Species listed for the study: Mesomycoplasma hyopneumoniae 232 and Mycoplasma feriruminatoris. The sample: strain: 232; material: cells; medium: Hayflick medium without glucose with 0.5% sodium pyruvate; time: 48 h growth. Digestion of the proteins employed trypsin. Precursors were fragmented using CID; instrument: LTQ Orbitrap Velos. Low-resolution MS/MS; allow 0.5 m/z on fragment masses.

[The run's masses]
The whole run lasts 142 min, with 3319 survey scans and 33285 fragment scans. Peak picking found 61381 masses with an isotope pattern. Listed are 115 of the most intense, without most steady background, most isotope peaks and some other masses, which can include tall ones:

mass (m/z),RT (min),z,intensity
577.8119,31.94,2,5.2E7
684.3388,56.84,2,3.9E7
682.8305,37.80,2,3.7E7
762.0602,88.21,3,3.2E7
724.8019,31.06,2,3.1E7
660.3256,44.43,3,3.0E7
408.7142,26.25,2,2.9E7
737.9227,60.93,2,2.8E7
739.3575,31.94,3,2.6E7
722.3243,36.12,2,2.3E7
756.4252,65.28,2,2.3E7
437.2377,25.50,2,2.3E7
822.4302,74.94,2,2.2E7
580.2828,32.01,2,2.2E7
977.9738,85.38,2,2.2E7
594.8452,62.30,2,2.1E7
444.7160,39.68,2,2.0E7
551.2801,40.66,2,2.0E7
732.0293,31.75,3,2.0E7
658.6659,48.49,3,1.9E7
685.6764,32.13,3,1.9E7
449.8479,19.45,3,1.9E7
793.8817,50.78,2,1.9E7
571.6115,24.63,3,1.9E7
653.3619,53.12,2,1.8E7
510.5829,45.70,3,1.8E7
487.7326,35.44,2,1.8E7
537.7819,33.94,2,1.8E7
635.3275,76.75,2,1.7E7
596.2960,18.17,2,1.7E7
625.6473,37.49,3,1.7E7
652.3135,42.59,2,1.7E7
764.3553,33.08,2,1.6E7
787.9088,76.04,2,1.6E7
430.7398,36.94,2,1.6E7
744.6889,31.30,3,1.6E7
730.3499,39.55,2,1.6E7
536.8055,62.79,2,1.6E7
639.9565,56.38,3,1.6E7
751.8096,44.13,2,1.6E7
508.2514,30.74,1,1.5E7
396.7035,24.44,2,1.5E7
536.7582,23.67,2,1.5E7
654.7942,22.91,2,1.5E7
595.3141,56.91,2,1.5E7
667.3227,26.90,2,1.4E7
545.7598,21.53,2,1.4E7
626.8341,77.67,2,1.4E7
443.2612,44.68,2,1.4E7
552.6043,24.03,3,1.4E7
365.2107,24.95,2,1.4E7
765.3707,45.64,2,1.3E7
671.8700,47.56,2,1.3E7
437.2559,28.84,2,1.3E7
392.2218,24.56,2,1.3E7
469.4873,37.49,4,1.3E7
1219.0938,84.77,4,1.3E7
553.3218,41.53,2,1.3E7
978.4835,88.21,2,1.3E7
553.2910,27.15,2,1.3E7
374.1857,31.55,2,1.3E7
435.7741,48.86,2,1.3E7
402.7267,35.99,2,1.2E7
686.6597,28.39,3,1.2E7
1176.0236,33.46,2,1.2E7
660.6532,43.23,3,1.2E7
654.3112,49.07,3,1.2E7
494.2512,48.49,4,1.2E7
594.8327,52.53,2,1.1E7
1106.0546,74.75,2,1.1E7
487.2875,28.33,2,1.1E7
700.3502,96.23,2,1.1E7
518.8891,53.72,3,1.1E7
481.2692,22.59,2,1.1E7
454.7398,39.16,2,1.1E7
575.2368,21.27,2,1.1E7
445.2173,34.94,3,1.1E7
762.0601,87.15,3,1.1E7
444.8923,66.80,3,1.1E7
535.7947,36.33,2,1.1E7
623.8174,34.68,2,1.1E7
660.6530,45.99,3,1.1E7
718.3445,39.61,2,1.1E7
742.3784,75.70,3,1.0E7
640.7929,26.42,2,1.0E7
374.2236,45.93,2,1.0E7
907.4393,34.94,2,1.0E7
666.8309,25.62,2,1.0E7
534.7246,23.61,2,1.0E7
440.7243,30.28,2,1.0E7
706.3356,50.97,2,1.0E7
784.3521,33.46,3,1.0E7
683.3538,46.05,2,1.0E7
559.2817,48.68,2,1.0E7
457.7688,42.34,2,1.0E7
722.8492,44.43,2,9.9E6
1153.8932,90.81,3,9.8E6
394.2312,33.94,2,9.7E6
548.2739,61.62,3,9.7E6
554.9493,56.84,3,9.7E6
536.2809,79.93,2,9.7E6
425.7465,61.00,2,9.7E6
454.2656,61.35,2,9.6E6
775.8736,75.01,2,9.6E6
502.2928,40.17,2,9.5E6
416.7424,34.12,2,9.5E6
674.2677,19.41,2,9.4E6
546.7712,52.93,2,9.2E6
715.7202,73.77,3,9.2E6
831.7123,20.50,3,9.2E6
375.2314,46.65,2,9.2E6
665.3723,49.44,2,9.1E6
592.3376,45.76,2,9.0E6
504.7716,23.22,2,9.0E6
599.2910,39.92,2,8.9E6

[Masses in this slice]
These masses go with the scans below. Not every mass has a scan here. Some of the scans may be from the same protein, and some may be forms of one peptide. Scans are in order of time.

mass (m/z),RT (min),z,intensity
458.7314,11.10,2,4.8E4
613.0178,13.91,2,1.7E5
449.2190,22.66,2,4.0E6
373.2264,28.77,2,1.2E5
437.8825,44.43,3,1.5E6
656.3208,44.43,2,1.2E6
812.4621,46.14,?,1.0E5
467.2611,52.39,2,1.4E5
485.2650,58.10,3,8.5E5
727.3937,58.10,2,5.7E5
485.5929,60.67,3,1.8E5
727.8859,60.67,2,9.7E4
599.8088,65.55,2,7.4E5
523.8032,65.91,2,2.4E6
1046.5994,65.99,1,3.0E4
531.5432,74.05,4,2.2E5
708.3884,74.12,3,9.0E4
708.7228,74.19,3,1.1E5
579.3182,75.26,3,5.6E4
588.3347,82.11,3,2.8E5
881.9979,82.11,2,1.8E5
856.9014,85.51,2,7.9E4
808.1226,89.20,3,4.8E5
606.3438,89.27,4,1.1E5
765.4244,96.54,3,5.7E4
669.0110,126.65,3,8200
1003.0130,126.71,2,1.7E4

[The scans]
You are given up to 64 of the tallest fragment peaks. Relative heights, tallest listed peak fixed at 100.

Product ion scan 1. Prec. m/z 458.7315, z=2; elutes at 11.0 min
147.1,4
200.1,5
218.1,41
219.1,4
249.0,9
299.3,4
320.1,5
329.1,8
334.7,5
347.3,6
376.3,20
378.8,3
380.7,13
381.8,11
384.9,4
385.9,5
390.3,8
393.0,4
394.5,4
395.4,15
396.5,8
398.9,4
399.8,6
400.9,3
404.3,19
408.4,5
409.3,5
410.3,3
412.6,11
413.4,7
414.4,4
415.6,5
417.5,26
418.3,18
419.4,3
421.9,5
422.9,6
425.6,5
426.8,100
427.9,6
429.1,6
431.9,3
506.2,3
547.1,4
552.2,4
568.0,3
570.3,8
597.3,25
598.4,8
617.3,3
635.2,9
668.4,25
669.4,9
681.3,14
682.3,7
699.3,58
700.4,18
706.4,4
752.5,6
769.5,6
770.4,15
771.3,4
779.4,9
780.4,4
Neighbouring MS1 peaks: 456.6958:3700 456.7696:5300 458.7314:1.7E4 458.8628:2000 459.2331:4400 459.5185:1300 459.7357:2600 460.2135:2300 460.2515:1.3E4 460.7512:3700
Sequences that fit:
- M(ox)TAHIEAK (0.85)
- anything else (0.15)
Peaks accounted for: y1 (147.1), y2 (218.1), b2 (249.0), b3 (320.1), y3-H2O (329.1), y3 (347.3), y7-H2O²⁺ (376.3), a4 (429.1), b5-H2O (552.2), b5 (570.3), y5 (597.3), y5 13C (598.4), y6 (668.4), y6 13C (669.4), b6-H2O (681.3), b6-H2O 13C (682.3), b6 (699.3), b6 13C (700.4), y7 (769.5), b7 (770.4), b7 13C (771.3)

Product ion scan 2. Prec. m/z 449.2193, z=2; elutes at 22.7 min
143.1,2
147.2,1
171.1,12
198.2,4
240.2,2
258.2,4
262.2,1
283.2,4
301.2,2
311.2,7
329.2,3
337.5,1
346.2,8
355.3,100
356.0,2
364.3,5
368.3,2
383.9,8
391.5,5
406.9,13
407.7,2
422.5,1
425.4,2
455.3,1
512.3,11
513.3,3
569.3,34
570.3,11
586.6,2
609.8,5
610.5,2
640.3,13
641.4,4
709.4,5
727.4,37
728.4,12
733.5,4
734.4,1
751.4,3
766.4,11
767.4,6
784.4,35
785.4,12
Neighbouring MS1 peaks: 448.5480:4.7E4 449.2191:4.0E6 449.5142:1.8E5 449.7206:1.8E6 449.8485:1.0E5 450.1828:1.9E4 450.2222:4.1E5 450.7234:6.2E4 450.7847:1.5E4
Sequences that fit:
- IGSAGSYDK (0.99)
Peaks accounted for: b2 (171.1), b3-H2O (240.2), b3 (258.2), y2 (262.2), b4-H2O (311.2), b4 (329.2), y7-H2O²⁺ (355.3), y7²⁺ (364.3), y8-H2O²⁺ (383.9), y4 (512.3), y4 13C (513.3), y5 (569.3), y5 13C (570.3), y6 (640.3), y6 13C (641.4), y7-H2O (709.4), y7 (727.4), y7 13C (728.4), b8-H2O (733.5), b8-H2O 13C (734.4), b8 (751.4), y8-H2O (766.4), y8 (784.4), y8 13C (785.4)

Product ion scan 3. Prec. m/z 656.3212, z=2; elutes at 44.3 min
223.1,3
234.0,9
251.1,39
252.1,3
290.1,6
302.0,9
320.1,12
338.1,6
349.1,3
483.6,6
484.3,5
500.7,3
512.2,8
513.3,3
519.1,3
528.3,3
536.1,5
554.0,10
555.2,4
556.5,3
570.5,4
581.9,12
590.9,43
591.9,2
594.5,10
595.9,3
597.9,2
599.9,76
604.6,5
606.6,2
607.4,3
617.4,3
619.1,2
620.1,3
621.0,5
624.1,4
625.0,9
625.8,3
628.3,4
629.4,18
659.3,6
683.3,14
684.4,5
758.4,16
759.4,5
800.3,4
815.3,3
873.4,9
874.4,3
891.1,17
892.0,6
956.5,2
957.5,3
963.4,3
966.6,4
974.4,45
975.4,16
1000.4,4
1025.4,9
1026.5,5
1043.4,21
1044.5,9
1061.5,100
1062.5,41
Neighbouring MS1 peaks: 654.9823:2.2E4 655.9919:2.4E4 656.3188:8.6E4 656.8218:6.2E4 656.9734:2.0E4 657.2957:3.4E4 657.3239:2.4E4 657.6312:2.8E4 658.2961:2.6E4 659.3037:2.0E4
Sequences that fit:
- IHSTDVFYSSR (0.99)
Peaks accounted for: a2 (223.1), b2-NH3 (234.0), b2 (251.1), b3-H2O (320.1), b3 (338.1), y3 (349.1), y4 (512.2), y4 13C (513.3), y10-H2O²⁺ (590.9), y10²⁺ (599.9), y5 (659.3), y6 (758.4), y6 13C (759.4), b7 (800.3), y7 (873.4), y7 13C (874.4), y8-H2O (956.5), b8 (963.4), y8 (974.4), y8 13C (975.4), y9-H2O (1043.4), y9 (1061.5), y9 13C (1062.5)

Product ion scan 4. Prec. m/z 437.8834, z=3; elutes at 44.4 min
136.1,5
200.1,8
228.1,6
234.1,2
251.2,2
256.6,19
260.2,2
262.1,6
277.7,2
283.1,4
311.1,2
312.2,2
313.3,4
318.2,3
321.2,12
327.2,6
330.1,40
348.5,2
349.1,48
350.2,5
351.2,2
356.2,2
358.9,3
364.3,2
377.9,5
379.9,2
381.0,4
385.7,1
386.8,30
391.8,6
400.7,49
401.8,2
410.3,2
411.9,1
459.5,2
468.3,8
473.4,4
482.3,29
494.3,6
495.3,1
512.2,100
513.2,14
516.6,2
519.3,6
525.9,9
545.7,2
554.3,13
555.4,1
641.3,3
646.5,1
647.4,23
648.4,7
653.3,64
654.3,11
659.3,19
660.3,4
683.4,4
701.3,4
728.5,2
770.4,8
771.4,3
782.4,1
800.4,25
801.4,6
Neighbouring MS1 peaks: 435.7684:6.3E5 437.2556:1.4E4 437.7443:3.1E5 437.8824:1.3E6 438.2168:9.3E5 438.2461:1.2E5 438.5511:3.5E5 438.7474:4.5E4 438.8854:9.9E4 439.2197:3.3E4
The same neutral mass as scan 3, in a different charge state and at about the same time. Shared peaks include scan 3's b7, y3, y4 and y5.
Sequences that fit:
- IHSTDVFYSSR (0.99)
Peaks accounted for: immonium Y (136.1), y4²⁺ (256.6), y2 (262.1), y5-H2O²⁺ or b3-NH3 (321.2), b6²⁺ (327.2), y5²⁺ (330.1), y3 (349.1), y3 13C (350.2), b7²⁺ (400.7), b8²⁺ (482.3), y4-H2O (494.3), y4-H2O 13C (495.3), y4 (512.2), y4 13C (513.2), b9²⁺ (525.9), b5 (554.3), b5 13C (555.4), y5-H2O (641.3), b6 (653.3), b6 13C (654.3), y5 (659.3), y5 13C (660.3), b7 (800.4), b7 13C (801.4)

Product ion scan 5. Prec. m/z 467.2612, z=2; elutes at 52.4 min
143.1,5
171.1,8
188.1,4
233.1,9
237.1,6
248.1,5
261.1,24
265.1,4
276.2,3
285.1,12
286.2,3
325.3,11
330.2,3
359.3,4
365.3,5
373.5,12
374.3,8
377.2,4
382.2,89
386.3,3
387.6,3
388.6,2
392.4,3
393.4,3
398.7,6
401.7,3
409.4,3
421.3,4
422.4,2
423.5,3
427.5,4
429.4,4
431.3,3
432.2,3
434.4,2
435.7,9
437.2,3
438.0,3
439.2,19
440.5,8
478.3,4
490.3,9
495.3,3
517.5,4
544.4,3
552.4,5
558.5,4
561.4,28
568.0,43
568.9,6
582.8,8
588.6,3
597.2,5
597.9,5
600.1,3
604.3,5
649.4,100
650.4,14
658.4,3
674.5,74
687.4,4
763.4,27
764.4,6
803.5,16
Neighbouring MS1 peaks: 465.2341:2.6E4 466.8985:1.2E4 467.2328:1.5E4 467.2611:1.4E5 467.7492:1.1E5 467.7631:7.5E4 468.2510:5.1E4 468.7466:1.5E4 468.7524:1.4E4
Sequences that fit:
- GLNPLYTR (0.99)
Peaks accounted for: a2 (143.1), b2 (171.1), y2 (276.2), b3 (285.1), y5²⁺ (325.3), b4-NH3 (365.3), y6-H2O²⁺ (373.5), b4 (382.2), y3-H2O (421.3), y3 (439.2), b5-NH3 (478.3), b5 (495.3), y4 (552.4), y5 (649.4), y5 13C (650.4), b6 (658.4), y6 (763.4), y6 13C (764.4)

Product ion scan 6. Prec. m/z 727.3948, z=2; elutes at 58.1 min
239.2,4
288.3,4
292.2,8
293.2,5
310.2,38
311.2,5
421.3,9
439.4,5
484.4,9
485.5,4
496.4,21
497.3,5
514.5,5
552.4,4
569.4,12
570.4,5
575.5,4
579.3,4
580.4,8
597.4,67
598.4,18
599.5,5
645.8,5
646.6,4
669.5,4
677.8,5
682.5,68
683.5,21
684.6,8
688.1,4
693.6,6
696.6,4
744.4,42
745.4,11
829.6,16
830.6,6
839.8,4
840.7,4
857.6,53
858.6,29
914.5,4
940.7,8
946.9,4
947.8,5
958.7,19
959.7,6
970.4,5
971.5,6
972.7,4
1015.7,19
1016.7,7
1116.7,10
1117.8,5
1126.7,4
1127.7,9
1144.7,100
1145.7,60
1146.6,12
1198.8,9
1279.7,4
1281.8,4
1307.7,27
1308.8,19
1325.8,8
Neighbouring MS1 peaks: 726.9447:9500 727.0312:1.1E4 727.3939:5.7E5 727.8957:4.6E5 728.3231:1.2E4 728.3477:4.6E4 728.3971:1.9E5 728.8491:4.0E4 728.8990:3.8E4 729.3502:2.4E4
Sequences that fit:
- VRNNLIFTGEYK (0.99)
Peaks accounted for: b2-NH3 (239.2), y2-H2O (292.2), y2 (310.2), y3-H2O (421.3), y3 (439.4), b4 (484.4), b4 13C (485.5), y4 (496.4), y4 13C (497.3), a5 (569.4), y5 or b5 (597.4), a6 (682.5), b6-NH3 (693.6), y6 (744.4), y6 13C (745.4), a7 (829.6), b7-NH3 (840.7), y7 (857.6), y7 13C (858.6), b8-H2O (940.7), b8 (958.7), b8 13C (959.7), b9 (1015.7), b9 13C (1016.7), a10 (1116.7), b10-H2O (1126.7), b10-NH3 (1127.7), b10 (1144.7), b10 13C (1145.7), y10 (1198.8), a11 (1279.7), b11 (1307.7), b11 13C (1308.8)

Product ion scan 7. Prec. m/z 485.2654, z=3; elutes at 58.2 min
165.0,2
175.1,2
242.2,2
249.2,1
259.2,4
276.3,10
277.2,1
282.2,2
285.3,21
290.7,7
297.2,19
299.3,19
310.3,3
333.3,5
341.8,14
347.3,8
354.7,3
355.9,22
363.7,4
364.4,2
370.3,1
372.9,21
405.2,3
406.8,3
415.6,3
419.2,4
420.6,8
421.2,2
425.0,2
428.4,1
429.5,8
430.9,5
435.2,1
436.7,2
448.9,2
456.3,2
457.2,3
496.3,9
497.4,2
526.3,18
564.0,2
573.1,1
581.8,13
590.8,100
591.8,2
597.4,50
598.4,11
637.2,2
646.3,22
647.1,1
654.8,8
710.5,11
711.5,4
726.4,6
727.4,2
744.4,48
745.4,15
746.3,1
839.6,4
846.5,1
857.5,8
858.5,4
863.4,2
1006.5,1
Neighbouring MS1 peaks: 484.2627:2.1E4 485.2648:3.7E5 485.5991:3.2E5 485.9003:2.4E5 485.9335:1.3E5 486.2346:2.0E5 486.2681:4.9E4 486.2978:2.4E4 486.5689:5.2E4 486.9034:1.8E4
The same neutral mass as scan 6, in a different charge state and at about the same time. The peaks in common include that scan's y2, y4 and y6.
Sequences that fit:
- VRNNLIFTGEYK (0.99)
Peaks accounted for: b5²⁺ or y5²⁺ (299.3), y2 (310.3), b6²⁺ (355.9), y6²⁺ (372.9), y4 (496.3), y4 13C (497.4), y10-H2O²⁺ (590.8), b5 or y5 (597.4), b11²⁺ (654.8), b6 (710.5), b6 13C (711.5), y6-H2O (726.4), y6 (744.4), y6 13C (745.4)

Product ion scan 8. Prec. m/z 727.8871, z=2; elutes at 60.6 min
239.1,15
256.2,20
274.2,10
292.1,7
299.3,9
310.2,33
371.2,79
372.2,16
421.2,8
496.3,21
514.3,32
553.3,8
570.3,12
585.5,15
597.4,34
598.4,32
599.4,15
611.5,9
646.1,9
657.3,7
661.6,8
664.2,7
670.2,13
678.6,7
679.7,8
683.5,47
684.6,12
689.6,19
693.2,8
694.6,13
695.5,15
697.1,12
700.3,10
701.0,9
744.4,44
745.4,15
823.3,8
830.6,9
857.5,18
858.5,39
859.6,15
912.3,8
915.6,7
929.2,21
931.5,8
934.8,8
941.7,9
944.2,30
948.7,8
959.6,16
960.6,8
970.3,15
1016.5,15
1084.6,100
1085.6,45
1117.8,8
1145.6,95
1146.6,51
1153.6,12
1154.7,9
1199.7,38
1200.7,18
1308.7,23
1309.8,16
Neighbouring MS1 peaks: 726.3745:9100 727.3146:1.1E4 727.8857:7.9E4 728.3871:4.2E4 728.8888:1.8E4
Relative to scan 6, the neutral mass is about 0.98 Da heavier. The peaks in common include that scan's y2, y4, y6 and y7.
Sequences that fit:
- VRN(deam)NLIFTGEYK (0.80)
- VRNN(deam)LIFTGEYK (0.20)
Peaks accounted for (top candidate): b2-NH3 (239.1), b2 (256.2), y2-H2O (292.1), y2 (310.2), b3 (371.2), b3 13C (372.2), y3-H2O (421.2), y4 (496.3), a5 (570.3), y5 (597.4), y11²⁺ (678.6), y6 (744.4), y6 13C (745.4), a7 (830.6), y7 (857.5), b7 (858.5), b7 13C (859.6), a8 (931.5), b8 (959.6), b8 13C (960.6), b9 (1016.5), y9 (1084.6), y9 13C (1085.6), b10 (1145.6), b10 13C (1146.6), y10 (1199.7), y10 13C (1200.7), b11 (1308.7), b11 13C (1309.8)

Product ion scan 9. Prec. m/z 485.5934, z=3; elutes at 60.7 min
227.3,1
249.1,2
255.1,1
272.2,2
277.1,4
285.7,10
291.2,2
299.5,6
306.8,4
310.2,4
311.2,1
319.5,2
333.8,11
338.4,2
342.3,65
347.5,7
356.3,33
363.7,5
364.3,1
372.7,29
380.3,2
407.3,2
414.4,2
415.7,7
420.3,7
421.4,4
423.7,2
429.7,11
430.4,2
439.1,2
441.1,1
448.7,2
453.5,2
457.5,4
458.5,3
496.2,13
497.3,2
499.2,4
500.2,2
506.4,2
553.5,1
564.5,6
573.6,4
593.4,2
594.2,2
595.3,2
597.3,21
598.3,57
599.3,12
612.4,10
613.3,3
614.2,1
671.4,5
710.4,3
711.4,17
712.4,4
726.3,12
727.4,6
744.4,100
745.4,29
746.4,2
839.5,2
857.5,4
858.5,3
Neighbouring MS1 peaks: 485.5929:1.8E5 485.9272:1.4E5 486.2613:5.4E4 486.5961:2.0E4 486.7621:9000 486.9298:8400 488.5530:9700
Compared with scan 6, this peptide measures about 0.98 Da heavier. Shared peaks include that scan's y2, y4, y6 and y7.
Sequences that fit:
- VRN(deam)NLIFTGEYK (0.55)
- VRNN(deam)LIFTGEYK (0.45)
Peaks accounted for (top candidate): y2 (310.2), b6²⁺ (356.3), y6²⁺ (372.7), b7²⁺ or y7²⁺ (429.7), y4 (496.2), y4 13C (497.3), y5 (597.3), b5 (598.3), b5 13C (599.3), b6 (711.4), b6 13C (712.4), y6-H2O (726.3), y6-H2O 13C (727.4), y6 (744.4), y6 13C (745.4), y7-H2O (839.5), y7 (857.5)

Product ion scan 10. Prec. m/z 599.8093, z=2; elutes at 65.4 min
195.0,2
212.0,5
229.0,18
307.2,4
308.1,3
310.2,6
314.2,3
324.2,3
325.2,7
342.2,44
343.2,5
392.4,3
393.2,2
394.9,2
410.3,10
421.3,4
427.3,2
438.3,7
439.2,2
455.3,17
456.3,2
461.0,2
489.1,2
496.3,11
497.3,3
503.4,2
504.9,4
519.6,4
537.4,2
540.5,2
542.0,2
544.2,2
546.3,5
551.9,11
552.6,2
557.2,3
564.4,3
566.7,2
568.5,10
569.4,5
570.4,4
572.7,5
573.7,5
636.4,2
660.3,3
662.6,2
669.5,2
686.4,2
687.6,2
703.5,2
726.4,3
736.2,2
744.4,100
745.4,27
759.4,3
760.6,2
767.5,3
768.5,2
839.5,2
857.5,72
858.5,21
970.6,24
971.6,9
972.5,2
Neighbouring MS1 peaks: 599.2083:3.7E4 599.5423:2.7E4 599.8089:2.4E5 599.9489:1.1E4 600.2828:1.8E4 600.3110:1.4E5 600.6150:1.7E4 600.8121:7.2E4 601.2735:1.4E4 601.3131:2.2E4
Against scan 7, this peptide measures about 255.17 Da lighter. Recurring here: scan 7's y2, y4 and y6. Moved by the same mass: scan 7's b6 to 455.3 (b4 here).
Sequences that fit:
- NNLIFTGEYK (0.99)
Peaks accounted for: b2-NH3 (212.0), b2 (229.0), y2 (310.2), a3 (314.2), b3-H2O (324.2), b3-NH3 (325.2), b3 (342.2), y3-H2O (421.3), a4 (427.3), b4-NH3 (438.3), y3 (439.2), b4 (455.3), b4 13C (456.3), y4 (496.3), y4 13C (497.3), b6-NH3 (686.4), b6 (703.5), y6-H2O (726.4), y6 (744.4), y6 13C (745.4), y7-H2O (839.5), y7 (857.5), y7 13C (858.5), y8 (970.6), y8 13C (971.6)

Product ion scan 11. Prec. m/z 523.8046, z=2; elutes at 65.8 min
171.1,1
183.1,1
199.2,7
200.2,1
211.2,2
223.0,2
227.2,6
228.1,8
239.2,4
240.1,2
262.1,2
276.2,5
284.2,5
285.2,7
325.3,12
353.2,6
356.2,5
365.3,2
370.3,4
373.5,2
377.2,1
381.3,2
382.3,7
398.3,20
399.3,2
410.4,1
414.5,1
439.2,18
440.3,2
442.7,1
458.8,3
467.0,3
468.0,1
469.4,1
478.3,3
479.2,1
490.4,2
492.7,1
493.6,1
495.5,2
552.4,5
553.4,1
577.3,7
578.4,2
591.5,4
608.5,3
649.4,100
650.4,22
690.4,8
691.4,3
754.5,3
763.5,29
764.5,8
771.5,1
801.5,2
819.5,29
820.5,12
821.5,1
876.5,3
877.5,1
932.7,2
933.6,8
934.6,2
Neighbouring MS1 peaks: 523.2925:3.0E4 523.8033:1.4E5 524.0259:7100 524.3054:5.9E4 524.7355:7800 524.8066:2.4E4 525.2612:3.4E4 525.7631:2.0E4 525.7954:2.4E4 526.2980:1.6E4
Against scan 5, the neutral mass is about 113.09 Da heavier. Recurring here: scan 5's y2, y3, y4, y5, y5²⁺ and y6. Moved by the same mass: scan 5's b2 to 284.2 (b3 here), b3 to 398.3 (b4 here), b4 to 495.5 (b5 here), b5 to 608.5 (b6 here).
Sequences that fit:
- LGLNPLYTR (0.99)
Peaks accounted for: y2 (276.2), b3 (284.2), y5²⁺ (325.3), a4 (370.3), b4-NH3 (381.3), y6²⁺ (382.3), b4 (398.3), b4 13C (399.3), y3 (439.2), y3 13C (440.3), b5-NH3 (478.3), b5-NH3 13C (479.2), b5 (495.5), y4 (552.4), y4 13C (553.4), b6-NH3 (591.5), b6 (608.5), y5 (649.4), y5 13C (650.4), b7-NH3 (754.5), y6 (763.5), y6 13C (764.5), y7 (876.5), y7 13C (877.5), y8 (933.6), y8 13C (934.6)

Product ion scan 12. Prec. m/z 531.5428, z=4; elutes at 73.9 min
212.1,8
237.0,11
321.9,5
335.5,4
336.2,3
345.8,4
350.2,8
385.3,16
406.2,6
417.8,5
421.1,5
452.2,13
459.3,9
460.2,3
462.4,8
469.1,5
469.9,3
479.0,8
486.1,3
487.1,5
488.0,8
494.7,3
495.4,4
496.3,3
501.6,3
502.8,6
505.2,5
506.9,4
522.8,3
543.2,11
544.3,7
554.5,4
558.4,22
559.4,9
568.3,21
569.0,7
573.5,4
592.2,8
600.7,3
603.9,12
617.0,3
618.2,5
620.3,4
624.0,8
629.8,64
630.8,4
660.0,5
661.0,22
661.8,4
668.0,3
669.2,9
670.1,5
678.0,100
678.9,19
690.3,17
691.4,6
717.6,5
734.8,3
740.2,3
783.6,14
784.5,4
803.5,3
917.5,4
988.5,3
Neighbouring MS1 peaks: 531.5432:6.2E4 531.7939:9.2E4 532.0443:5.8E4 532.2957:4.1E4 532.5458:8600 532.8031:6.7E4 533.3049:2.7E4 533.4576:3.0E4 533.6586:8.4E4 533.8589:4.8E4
Sequences that fit:
- VHLAHPNPGLVANLFHSATK (0.99)
Peaks accounted for: b2 (237.0), b3 (350.2), b7²⁺ (385.3), y4 (406.2), b4 (421.1), y13³⁺ (452.2), y8²⁺ (459.3), y5 (543.2), b5 (558.4), b5 13C (559.4), b11²⁺ or y16³⁺ (568.3), b12²⁺ (603.9), y12²⁺ or y18³⁺ (629.8), b13²⁺ (661.0), y13²⁺ (678.0), y6 (690.3), y6 13C (691.4), b14²⁺ (717.6), y15²⁺ (783.6), y7 (803.5), y8 (917.5), y9 (988.5)

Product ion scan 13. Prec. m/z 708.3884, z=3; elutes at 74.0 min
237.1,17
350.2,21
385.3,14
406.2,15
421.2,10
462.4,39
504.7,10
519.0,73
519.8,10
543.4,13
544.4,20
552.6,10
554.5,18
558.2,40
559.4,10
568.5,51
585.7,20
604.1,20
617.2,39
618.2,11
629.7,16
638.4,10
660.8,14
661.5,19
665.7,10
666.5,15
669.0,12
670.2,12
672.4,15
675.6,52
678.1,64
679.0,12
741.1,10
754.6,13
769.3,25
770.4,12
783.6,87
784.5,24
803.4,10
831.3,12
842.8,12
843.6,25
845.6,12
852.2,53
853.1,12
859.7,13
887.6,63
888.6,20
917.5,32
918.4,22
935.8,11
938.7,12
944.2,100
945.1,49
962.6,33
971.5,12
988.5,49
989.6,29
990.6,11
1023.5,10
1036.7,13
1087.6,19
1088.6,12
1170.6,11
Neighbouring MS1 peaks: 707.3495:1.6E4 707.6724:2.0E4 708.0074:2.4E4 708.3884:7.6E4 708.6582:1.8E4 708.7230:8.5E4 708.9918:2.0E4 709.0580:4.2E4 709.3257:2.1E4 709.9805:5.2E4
The same neutral mass as scan 12, at another charge and at about the same time. Recurring here: that scan's b13²⁺, y4, y5, y7, y8, y9, y13²⁺ and y15²⁺.
Sequences that fit:
- VHLAHPNPGLVANLFHSATK (0.99)
Peaks accounted for: b2 (237.1), b3 (350.2), b7²⁺ (385.3), y4 (406.2), b4 (421.2), b9²⁺ (462.4), b10²⁺ (519.0), y5 (543.4), y10²⁺ (544.4), b5 (558.2), b5 13C (559.4), b11²⁺ (568.5), b12²⁺ (604.1), y12²⁺ or y18³⁺ (629.7), b13²⁺ (660.8), y19³⁺ (675.6), y13²⁺ (678.1), b7 (769.3), b7 13C (770.4), y15²⁺ (783.6), y7 (803.4), y16²⁺ (852.2), b16²⁺ (859.7), y17²⁺ (887.6), y8 (917.5), y8 13C (918.4), b18²⁺ (938.7), y18²⁺ (944.2), y9-NH3 (971.5), y9 (988.5), y9 13C (989.6), b10 (1036.7), y10 (1087.6), y10 13C (1088.6)

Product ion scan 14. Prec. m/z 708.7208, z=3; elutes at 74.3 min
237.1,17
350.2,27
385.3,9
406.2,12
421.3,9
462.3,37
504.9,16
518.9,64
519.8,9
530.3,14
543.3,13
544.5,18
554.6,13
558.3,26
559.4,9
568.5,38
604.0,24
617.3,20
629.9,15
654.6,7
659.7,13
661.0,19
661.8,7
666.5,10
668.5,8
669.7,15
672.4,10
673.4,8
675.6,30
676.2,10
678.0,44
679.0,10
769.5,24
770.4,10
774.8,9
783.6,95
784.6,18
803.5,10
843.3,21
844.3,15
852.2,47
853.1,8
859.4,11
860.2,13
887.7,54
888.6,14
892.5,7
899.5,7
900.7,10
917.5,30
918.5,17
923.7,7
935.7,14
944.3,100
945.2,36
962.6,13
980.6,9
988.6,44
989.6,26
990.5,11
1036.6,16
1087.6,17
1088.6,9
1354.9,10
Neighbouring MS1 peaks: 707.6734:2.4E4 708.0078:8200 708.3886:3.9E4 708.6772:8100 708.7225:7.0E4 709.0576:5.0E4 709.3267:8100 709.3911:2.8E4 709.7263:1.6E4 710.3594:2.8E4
Sequences that fit:
- VHLAHPNPGLVANLFHSATK via the M+1 peak (0.95)
Peaks accounted for: b2 (237.1), b3 (350.2), b7²⁺ (385.3), y4 (406.2), b4 (421.3), b9²⁺ (462.3), b10²⁺ (518.9), y5 (543.3), y10²⁺ (544.5), b5 (558.3), b5 13C (559.4), b11²⁺ (568.5), b12²⁺ (604.0), b13²⁺ (661.0), y6-H2O (672.4), y19³⁺ (675.6), y13²⁺ (678.0), b7 (769.5), b7 13C (770.4), y15²⁺ (783.6), y7 (803.5), y16²⁺ (852.2), b16²⁺ (859.4), y17²⁺ (887.7), y8-H2O (899.5), y8 (917.5), y8 13C (918.5), b9 (923.7), y18²⁺ (944.3), y9 (988.6), y9 13C (989.6), b10 (1036.6), y10 (1087.6), y10 13C (1088.6), y13 (1354.9)

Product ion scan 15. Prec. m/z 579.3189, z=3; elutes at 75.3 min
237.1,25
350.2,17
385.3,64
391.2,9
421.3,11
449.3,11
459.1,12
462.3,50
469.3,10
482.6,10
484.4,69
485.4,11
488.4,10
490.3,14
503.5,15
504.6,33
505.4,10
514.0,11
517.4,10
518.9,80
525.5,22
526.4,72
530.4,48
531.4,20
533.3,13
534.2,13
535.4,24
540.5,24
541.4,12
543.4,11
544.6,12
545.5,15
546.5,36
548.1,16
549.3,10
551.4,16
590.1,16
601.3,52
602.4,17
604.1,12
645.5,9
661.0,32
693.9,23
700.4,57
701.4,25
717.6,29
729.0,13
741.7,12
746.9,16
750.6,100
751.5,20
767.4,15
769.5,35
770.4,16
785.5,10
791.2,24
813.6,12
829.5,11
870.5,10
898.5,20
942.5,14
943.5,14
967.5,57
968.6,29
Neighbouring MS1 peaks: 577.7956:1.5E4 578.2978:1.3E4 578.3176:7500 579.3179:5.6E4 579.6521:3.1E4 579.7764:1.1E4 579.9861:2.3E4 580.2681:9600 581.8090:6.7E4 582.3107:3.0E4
Compared with scan 12, this peptide measures about 387.21 Da lighter. Shared peaks include that scan's b2, b3, b4, b7²⁺, b12²⁺, b13²⁺ and b14²⁺. Shifted by that mass, divided by the ion's charge: that scan's y8 to 530.4 (y4 here), y9 to 601.3 (y5 here), y13²⁺ to 484.4 (y9²⁺ here), y15²⁺ to 590.1 (y11²⁺ here).
Sequences that fit:
- VHLAHPNPGLVANLFH (0.99)
Peaks accounted for: b2 (237.1), b3 (350.2), b7²⁺ (385.3), b4 (421.3), b9²⁺ (462.3), y9²⁺ (484.4), b10²⁺ (518.9), y4 (530.4), y4 13C (531.4), y15³⁺ (546.5), y11²⁺ (590.1), y5 (601.3), y5 13C (602.4), b12²⁺ (604.1), b13²⁺ (661.0), y13²⁺ (693.9), y6 (700.4), y6 13C (701.4), b14²⁺ (717.6), y14²⁺ (750.6), b7 (769.5), b7 13C (770.4), b15²⁺ (791.2), y7 (813.6), y8 (870.5), y9 (967.5), y9 13C (968.6)

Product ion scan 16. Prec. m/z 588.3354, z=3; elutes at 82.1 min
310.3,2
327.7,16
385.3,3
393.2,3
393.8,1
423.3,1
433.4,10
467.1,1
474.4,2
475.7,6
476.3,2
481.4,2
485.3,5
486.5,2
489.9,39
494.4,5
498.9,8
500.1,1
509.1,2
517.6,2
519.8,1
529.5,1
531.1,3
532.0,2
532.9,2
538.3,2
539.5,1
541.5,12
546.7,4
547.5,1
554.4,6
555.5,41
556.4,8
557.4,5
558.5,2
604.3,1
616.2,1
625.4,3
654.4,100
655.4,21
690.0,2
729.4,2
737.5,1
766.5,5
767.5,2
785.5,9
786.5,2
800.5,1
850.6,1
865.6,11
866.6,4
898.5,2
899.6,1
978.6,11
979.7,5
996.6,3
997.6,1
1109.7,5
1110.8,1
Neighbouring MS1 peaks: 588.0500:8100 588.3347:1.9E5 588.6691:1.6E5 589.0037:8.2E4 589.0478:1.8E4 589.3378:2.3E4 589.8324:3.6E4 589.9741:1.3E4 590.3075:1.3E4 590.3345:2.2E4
Sequences that fit:
- KNEIAPIVLMPGDPLR (0.99)
Peaks accounted for: y3 (385.3), y7²⁺ (393.2), b8²⁺ (433.4), b4 (485.3), b4 13C (486.5), b9²⁺ (489.9), b5-H2O (538.3), b10²⁺ (555.5), a6 (625.4), y6 (654.4), y6 13C (655.4), b13²⁺ (690.0), b7 (766.5), b7 13C (767.5), y7 (785.5), y7 13C (786.5), b8 (865.6), b8 13C (866.6), y8 (898.5), y8 13C (899.6), b9 (978.6), b9 13C (979.7), b10 (1109.7)

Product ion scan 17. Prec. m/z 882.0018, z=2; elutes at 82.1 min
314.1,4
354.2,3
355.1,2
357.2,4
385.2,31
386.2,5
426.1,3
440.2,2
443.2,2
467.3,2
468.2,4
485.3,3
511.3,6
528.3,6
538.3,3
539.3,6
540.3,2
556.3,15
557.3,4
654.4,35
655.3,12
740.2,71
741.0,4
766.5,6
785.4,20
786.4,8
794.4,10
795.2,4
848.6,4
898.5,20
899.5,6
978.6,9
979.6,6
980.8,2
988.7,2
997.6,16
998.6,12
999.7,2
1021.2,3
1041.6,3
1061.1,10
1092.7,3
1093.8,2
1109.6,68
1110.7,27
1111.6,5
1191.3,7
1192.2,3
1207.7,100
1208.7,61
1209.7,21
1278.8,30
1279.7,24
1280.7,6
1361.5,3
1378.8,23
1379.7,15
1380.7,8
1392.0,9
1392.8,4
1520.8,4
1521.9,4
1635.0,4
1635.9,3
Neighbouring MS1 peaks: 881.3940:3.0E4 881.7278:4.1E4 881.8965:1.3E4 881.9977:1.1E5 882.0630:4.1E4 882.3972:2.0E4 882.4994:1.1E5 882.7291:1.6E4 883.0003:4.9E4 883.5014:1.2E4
The same neutral mass as scan 16, at another charge and at about the same time. Recurring here: scan 16's b4, b7, b9, b10, y3, y6, y7 and y8.
Sequences that fit:
- KNEIAPIVLMPGDPLR (0.99)
Peaks accounted for: b3-H2O (354.2), y3 (385.2), y3 13C (386.2), b4-H2O (467.3), b4-NH3 (468.2), b4 (485.3), a5 (528.3), b5-H2O (538.3), b5 (556.3), y5 (557.3), y6 (654.4), y6 13C (655.3), b7 (766.5), y7 (785.4), y7 13C (786.4), y8 (898.5), y8 13C (899.5), b9 (978.6), y9 (997.6), y9 13C (998.6), b10 (1109.6), y10 (1110.7), y10 13C (1111.6), y11 (1207.7), y11 13C (1208.7), y12 (1278.8), y12 13C (1279.7), b13 (1378.8), b13 13C (1379.7), y13 (1392.0), y13 13C (1392.8), y14 (1520.8), y14 13C (1521.9), y15 (1635.0), y15 13C (1635.9)

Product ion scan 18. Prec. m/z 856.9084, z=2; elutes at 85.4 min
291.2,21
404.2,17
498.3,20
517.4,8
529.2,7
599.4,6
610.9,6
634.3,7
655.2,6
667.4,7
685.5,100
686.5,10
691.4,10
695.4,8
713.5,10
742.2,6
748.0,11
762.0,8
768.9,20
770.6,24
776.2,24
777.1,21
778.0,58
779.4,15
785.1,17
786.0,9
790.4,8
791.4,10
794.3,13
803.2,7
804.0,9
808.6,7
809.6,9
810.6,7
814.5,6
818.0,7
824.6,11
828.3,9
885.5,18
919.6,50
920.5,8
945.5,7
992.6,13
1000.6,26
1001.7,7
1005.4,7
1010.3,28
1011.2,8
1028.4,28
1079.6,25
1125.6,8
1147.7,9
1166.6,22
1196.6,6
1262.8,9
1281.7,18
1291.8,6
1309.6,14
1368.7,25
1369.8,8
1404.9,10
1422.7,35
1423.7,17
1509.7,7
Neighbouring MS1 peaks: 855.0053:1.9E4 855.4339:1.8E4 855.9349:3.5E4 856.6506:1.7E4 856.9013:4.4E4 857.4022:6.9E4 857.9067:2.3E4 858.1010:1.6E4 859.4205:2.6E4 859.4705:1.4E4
Sequences that fit:
- SAWSDSC(cam)SFPALISGK (0.90)
Peaks accounted for: y3 (291.2), y4 or a4 (404.2), y5 (517.4), b5-H2O (529.2), b6 (634.3), y7-H2O (667.4), y7 (685.5), y7 13C (686.5), y14-H2O²⁺ (768.9), b7-H2O (776.2), y14²⁺ (778.0), b7 (794.3), y8-H2O (814.5), y9 (919.6), y9 13C (920.5), b9-H2O (1010.3), b9-H2O 13C (1011.2), b9 (1028.4), y10 (1079.6), b10 (1125.6), y11 (1166.6), b11 (1196.6), y12 (1281.7), b12 (1309.6), y13 (1368.7), y13 13C (1369.8), b13 (1422.7), b13 13C (1423.7), b14 (1509.7)

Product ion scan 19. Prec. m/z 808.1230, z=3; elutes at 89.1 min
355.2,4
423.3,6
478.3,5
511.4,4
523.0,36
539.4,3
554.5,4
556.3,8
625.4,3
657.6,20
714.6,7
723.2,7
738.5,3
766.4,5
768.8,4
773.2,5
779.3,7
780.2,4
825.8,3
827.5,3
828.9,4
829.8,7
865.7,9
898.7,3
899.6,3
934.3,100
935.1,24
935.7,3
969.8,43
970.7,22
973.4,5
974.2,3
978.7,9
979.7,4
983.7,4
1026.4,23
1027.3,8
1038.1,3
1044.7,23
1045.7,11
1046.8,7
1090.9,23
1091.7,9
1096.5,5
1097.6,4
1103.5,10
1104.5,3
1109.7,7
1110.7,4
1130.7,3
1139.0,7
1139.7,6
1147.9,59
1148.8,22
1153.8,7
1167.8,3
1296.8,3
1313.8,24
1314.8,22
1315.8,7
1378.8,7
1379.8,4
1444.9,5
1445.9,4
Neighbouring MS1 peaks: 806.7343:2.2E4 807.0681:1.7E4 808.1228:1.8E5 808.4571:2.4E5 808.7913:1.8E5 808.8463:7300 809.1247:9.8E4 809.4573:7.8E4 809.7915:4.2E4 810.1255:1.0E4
Relative to scan 17, the neutral mass is about 659.36 Da heavier. Shared peaks include that scan's b5, b7, b9, b10 and b13. Moved by the same mass: scan 17's y3 to 1044.7 (y9 here), y6 to 1313.8 (y12 here), y7 to 1444.9 (y13 here).
Sequences that fit:
- KNEIAPIVLMPGDPLRAEFIAK (0.99)
Peaks accounted for: b3-NH3 (355.2), y4 (478.3), y9²⁺ (523.0), b5-NH3 (539.4), b5 (556.3), a6 (625.4), y12²⁺ (657.6), y13²⁺ (723.2), b7 (766.4), y15²⁺ (828.9), b8 (865.7), y17²⁺ (934.3), y18²⁺ (969.8), b9 (978.7), b9 13C (979.7), y19²⁺ (1026.4), y9 (1044.7), y9 13C (1045.7), y20²⁺ (1090.9), b20²⁺ (1103.5), b10 (1109.7), b10 13C (1110.7), y21²⁺ (1147.9), y12-NH3 (1296.8), y12 (1313.8), y12 13C (1314.8), b13 (1378.8), b13 13C (1379.8), y13 (1444.9), y13 13C (1445.9)

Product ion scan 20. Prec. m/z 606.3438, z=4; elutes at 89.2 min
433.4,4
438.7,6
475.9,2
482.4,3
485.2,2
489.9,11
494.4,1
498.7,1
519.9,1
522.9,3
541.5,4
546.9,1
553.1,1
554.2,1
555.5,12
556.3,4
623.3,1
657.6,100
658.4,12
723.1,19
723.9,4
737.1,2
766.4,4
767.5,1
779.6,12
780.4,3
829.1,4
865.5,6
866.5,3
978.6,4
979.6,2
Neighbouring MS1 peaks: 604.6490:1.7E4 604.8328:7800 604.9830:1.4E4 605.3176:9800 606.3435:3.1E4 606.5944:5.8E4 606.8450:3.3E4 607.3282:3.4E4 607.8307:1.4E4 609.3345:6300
Same neutral mass as scan 19, in a different charge state and at about the same time. Recurring here: scan 19's b7, b8, b9, y9²⁺, y12²⁺, y13²⁺ and y15²⁺.
Sequences that fit:
- KNEIAPIVLMPGDPLRAEFIAK (0.90)
Peaks accounted for: b8²⁺ (433.4), b4 (485.2), b9²⁺ (489.9), y9²⁺ (522.9), b10²⁺ (555.5), y12²⁺ (657.6), y13²⁺ (723.1), b7 (766.4), b7 13C (767.5), y14²⁺ (779.6), y15²⁺ (829.1), b8 (865.5), b8 13C (866.5), b9 (978.6), b9 13C (979.6)

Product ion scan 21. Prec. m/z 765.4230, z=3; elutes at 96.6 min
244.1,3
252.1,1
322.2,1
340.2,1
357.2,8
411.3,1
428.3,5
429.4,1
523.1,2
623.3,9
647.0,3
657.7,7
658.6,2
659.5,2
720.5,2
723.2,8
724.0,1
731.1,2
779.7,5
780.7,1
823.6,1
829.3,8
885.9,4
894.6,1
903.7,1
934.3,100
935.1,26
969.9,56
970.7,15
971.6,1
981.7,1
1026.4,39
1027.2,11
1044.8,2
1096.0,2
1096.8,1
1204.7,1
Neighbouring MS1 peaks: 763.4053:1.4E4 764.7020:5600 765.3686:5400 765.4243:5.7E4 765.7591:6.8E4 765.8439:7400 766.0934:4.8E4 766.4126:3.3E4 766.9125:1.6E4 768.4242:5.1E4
Against scan 20, the neutral mass is about 128.10 Da lighter. Recurring here: that scan's y12²⁺, y13²⁺, y14²⁺ and y15²⁺. Moved by the same mass: that scan's b4 to 357.2 (b3 here).
Sequences that fit:
- NEIAPIVLMPGDPLRAEFIAK (0.90)
Peaks accounted for: b2 (244.1), b3 (357.2), b4 (428.3), b4 13C (429.4), y17³⁺ (623.3), y18³⁺ (647.0), y12²⁺ (657.7), y13²⁺ (723.2), y14²⁺ (779.7), y15²⁺ (829.3), y16²⁺ (885.9), y17²⁺ (934.3), y18²⁺ (969.9), y19²⁺ (1026.4), y9 (1044.8)

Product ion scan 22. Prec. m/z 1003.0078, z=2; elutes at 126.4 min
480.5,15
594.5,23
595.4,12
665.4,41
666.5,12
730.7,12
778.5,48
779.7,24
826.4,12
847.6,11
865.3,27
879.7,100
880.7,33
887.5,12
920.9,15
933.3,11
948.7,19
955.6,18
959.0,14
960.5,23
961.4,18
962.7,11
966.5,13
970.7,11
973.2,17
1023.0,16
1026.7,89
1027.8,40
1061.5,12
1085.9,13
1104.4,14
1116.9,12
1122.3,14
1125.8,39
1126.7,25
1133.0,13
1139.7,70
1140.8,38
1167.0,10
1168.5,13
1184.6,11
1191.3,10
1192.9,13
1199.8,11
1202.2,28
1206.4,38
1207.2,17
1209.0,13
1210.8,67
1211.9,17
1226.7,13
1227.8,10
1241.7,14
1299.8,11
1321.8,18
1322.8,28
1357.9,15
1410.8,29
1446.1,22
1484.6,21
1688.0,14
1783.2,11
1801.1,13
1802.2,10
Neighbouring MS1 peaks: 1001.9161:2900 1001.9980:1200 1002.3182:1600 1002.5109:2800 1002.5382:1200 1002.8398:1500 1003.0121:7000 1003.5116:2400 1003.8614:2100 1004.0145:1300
Sequences that fit:
- AVEMESFALFTIANYLGK via the M+1 peak (0.99)
Peaks accounted for: y4 (480.5), y5 (594.5), y6 (665.4), y6 13C (666.5), y7 (778.5), b8-H2O (847.6), b8 (865.3), y8 (879.7), y8 13C (880.7), b9-H2O (960.5), b9-H2O 13C (961.4), y9 (1026.7), y9 13C (1027.8), b10 (1125.8), b10 13C (1126.7), y10 (1139.7), y10 13C (1140.8), y11-H2O (1192.9), y11 (1210.8), y11 13C (1211.9), b11 (1226.7), b11 13C (1227.8), b12-H2O (1321.8), y12 (1357.9), b13 (1410.8), b15 (1688.0), b16 (1801.1), b16 13C (1802.2)

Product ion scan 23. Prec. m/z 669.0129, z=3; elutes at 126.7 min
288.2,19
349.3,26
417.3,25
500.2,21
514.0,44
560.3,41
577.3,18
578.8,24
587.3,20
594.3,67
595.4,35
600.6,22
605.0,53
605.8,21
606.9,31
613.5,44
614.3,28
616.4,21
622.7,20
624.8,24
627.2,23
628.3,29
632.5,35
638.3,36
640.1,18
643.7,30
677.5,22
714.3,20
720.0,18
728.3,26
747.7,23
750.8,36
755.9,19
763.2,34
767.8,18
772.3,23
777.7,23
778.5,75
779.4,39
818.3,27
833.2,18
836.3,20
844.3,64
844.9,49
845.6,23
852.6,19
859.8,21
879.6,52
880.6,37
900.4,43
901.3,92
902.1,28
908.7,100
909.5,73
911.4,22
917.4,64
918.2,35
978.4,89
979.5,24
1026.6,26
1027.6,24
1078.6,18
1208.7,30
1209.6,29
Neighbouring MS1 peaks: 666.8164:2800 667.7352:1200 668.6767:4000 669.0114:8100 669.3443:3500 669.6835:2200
Sequences that fit:
- AVEMESFALFTIANYLGK via the M+1 peak (0.90)
Peaks accounted for: y9²⁺ (514.0), b5 (560.3), y5-NH3 (577.3), y5 (594.3), b11-H2O²⁺ (605.0), b14²⁺ (763.2), y7 (778.5), y7 13C (779.4), b15²⁺ (844.3), y8 (879.6), y8 13C (880.6), b16²⁺ (901.3), y16²⁺ (917.4), b9 (978.4), b9 13C (979.5), y9 (1026.6)

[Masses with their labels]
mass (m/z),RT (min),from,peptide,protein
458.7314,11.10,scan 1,M(ox)TAHIEAK,deoD
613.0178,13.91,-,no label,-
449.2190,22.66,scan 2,IGSAGSYDK,deoD
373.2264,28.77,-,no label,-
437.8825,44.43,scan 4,IHSTDVFYSSR,deoD
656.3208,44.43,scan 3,IHSTDVFYSSR,deoD
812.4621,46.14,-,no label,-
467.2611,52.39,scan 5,GLNPLYTR,deoD
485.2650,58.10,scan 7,VRNNLIFTGEYK,deoD
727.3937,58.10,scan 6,VRNNLIFTGEYK,deoD
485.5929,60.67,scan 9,VRN(deam)NLIFTGEYK (site uncertain),deoD
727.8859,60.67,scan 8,VRN(deam)NLIFTGEYK (site uncertain),deoD
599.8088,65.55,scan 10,NNLIFTGEYK,deoD
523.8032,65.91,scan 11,LGLNPLYTR,deoD
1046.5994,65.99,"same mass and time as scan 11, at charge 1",LGLNPLYTR,deoD
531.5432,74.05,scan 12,VHLAHPNPGLVANLFHSATK,deoD
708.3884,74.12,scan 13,VHLAHPNPGLVANLFHSATK,deoD
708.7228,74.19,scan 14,VHLAHPNPGLVANLFHSATK via the M+1 peak,deoD
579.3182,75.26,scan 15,VHLAHPNPGLVANLFH,deoD
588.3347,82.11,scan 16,KNEIAPIVLMPGDPLR,deoD
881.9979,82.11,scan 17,KNEIAPIVLMPGDPLR,deoD
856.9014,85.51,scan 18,SAWSDSC(cam)SFPALISGK,deoD
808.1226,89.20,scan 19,KNEIAPIVLMPGDPLRAEFIAK,deoD
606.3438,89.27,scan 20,KNEIAPIVLMPGDPLRAEFIAK,deoD
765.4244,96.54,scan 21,NEIAPIVLMPGDPLRAEFIAK,deoD
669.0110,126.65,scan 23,AVEMESFALFTIANYLGK via the M+1 peak,deoD
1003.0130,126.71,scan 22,AVEMESFALFTIANYLGK via the M+1 peak,deoD

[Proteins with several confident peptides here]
- Scans 1, 2, 3, 4, 5, 6, 7, 8, 9, 10, 11, 12, 13, 14, 15, 16, 17, 18, 19, 20, 21, 22 and 23: 14 peptides of Uridine phosphorylase (deoD, Q601A5, Mesomycoplasma hyopneumoniae). These scans cover residues 1-30, 42-53, 88-96, 108-123, 125-164 and 177-194 of its 232 residues.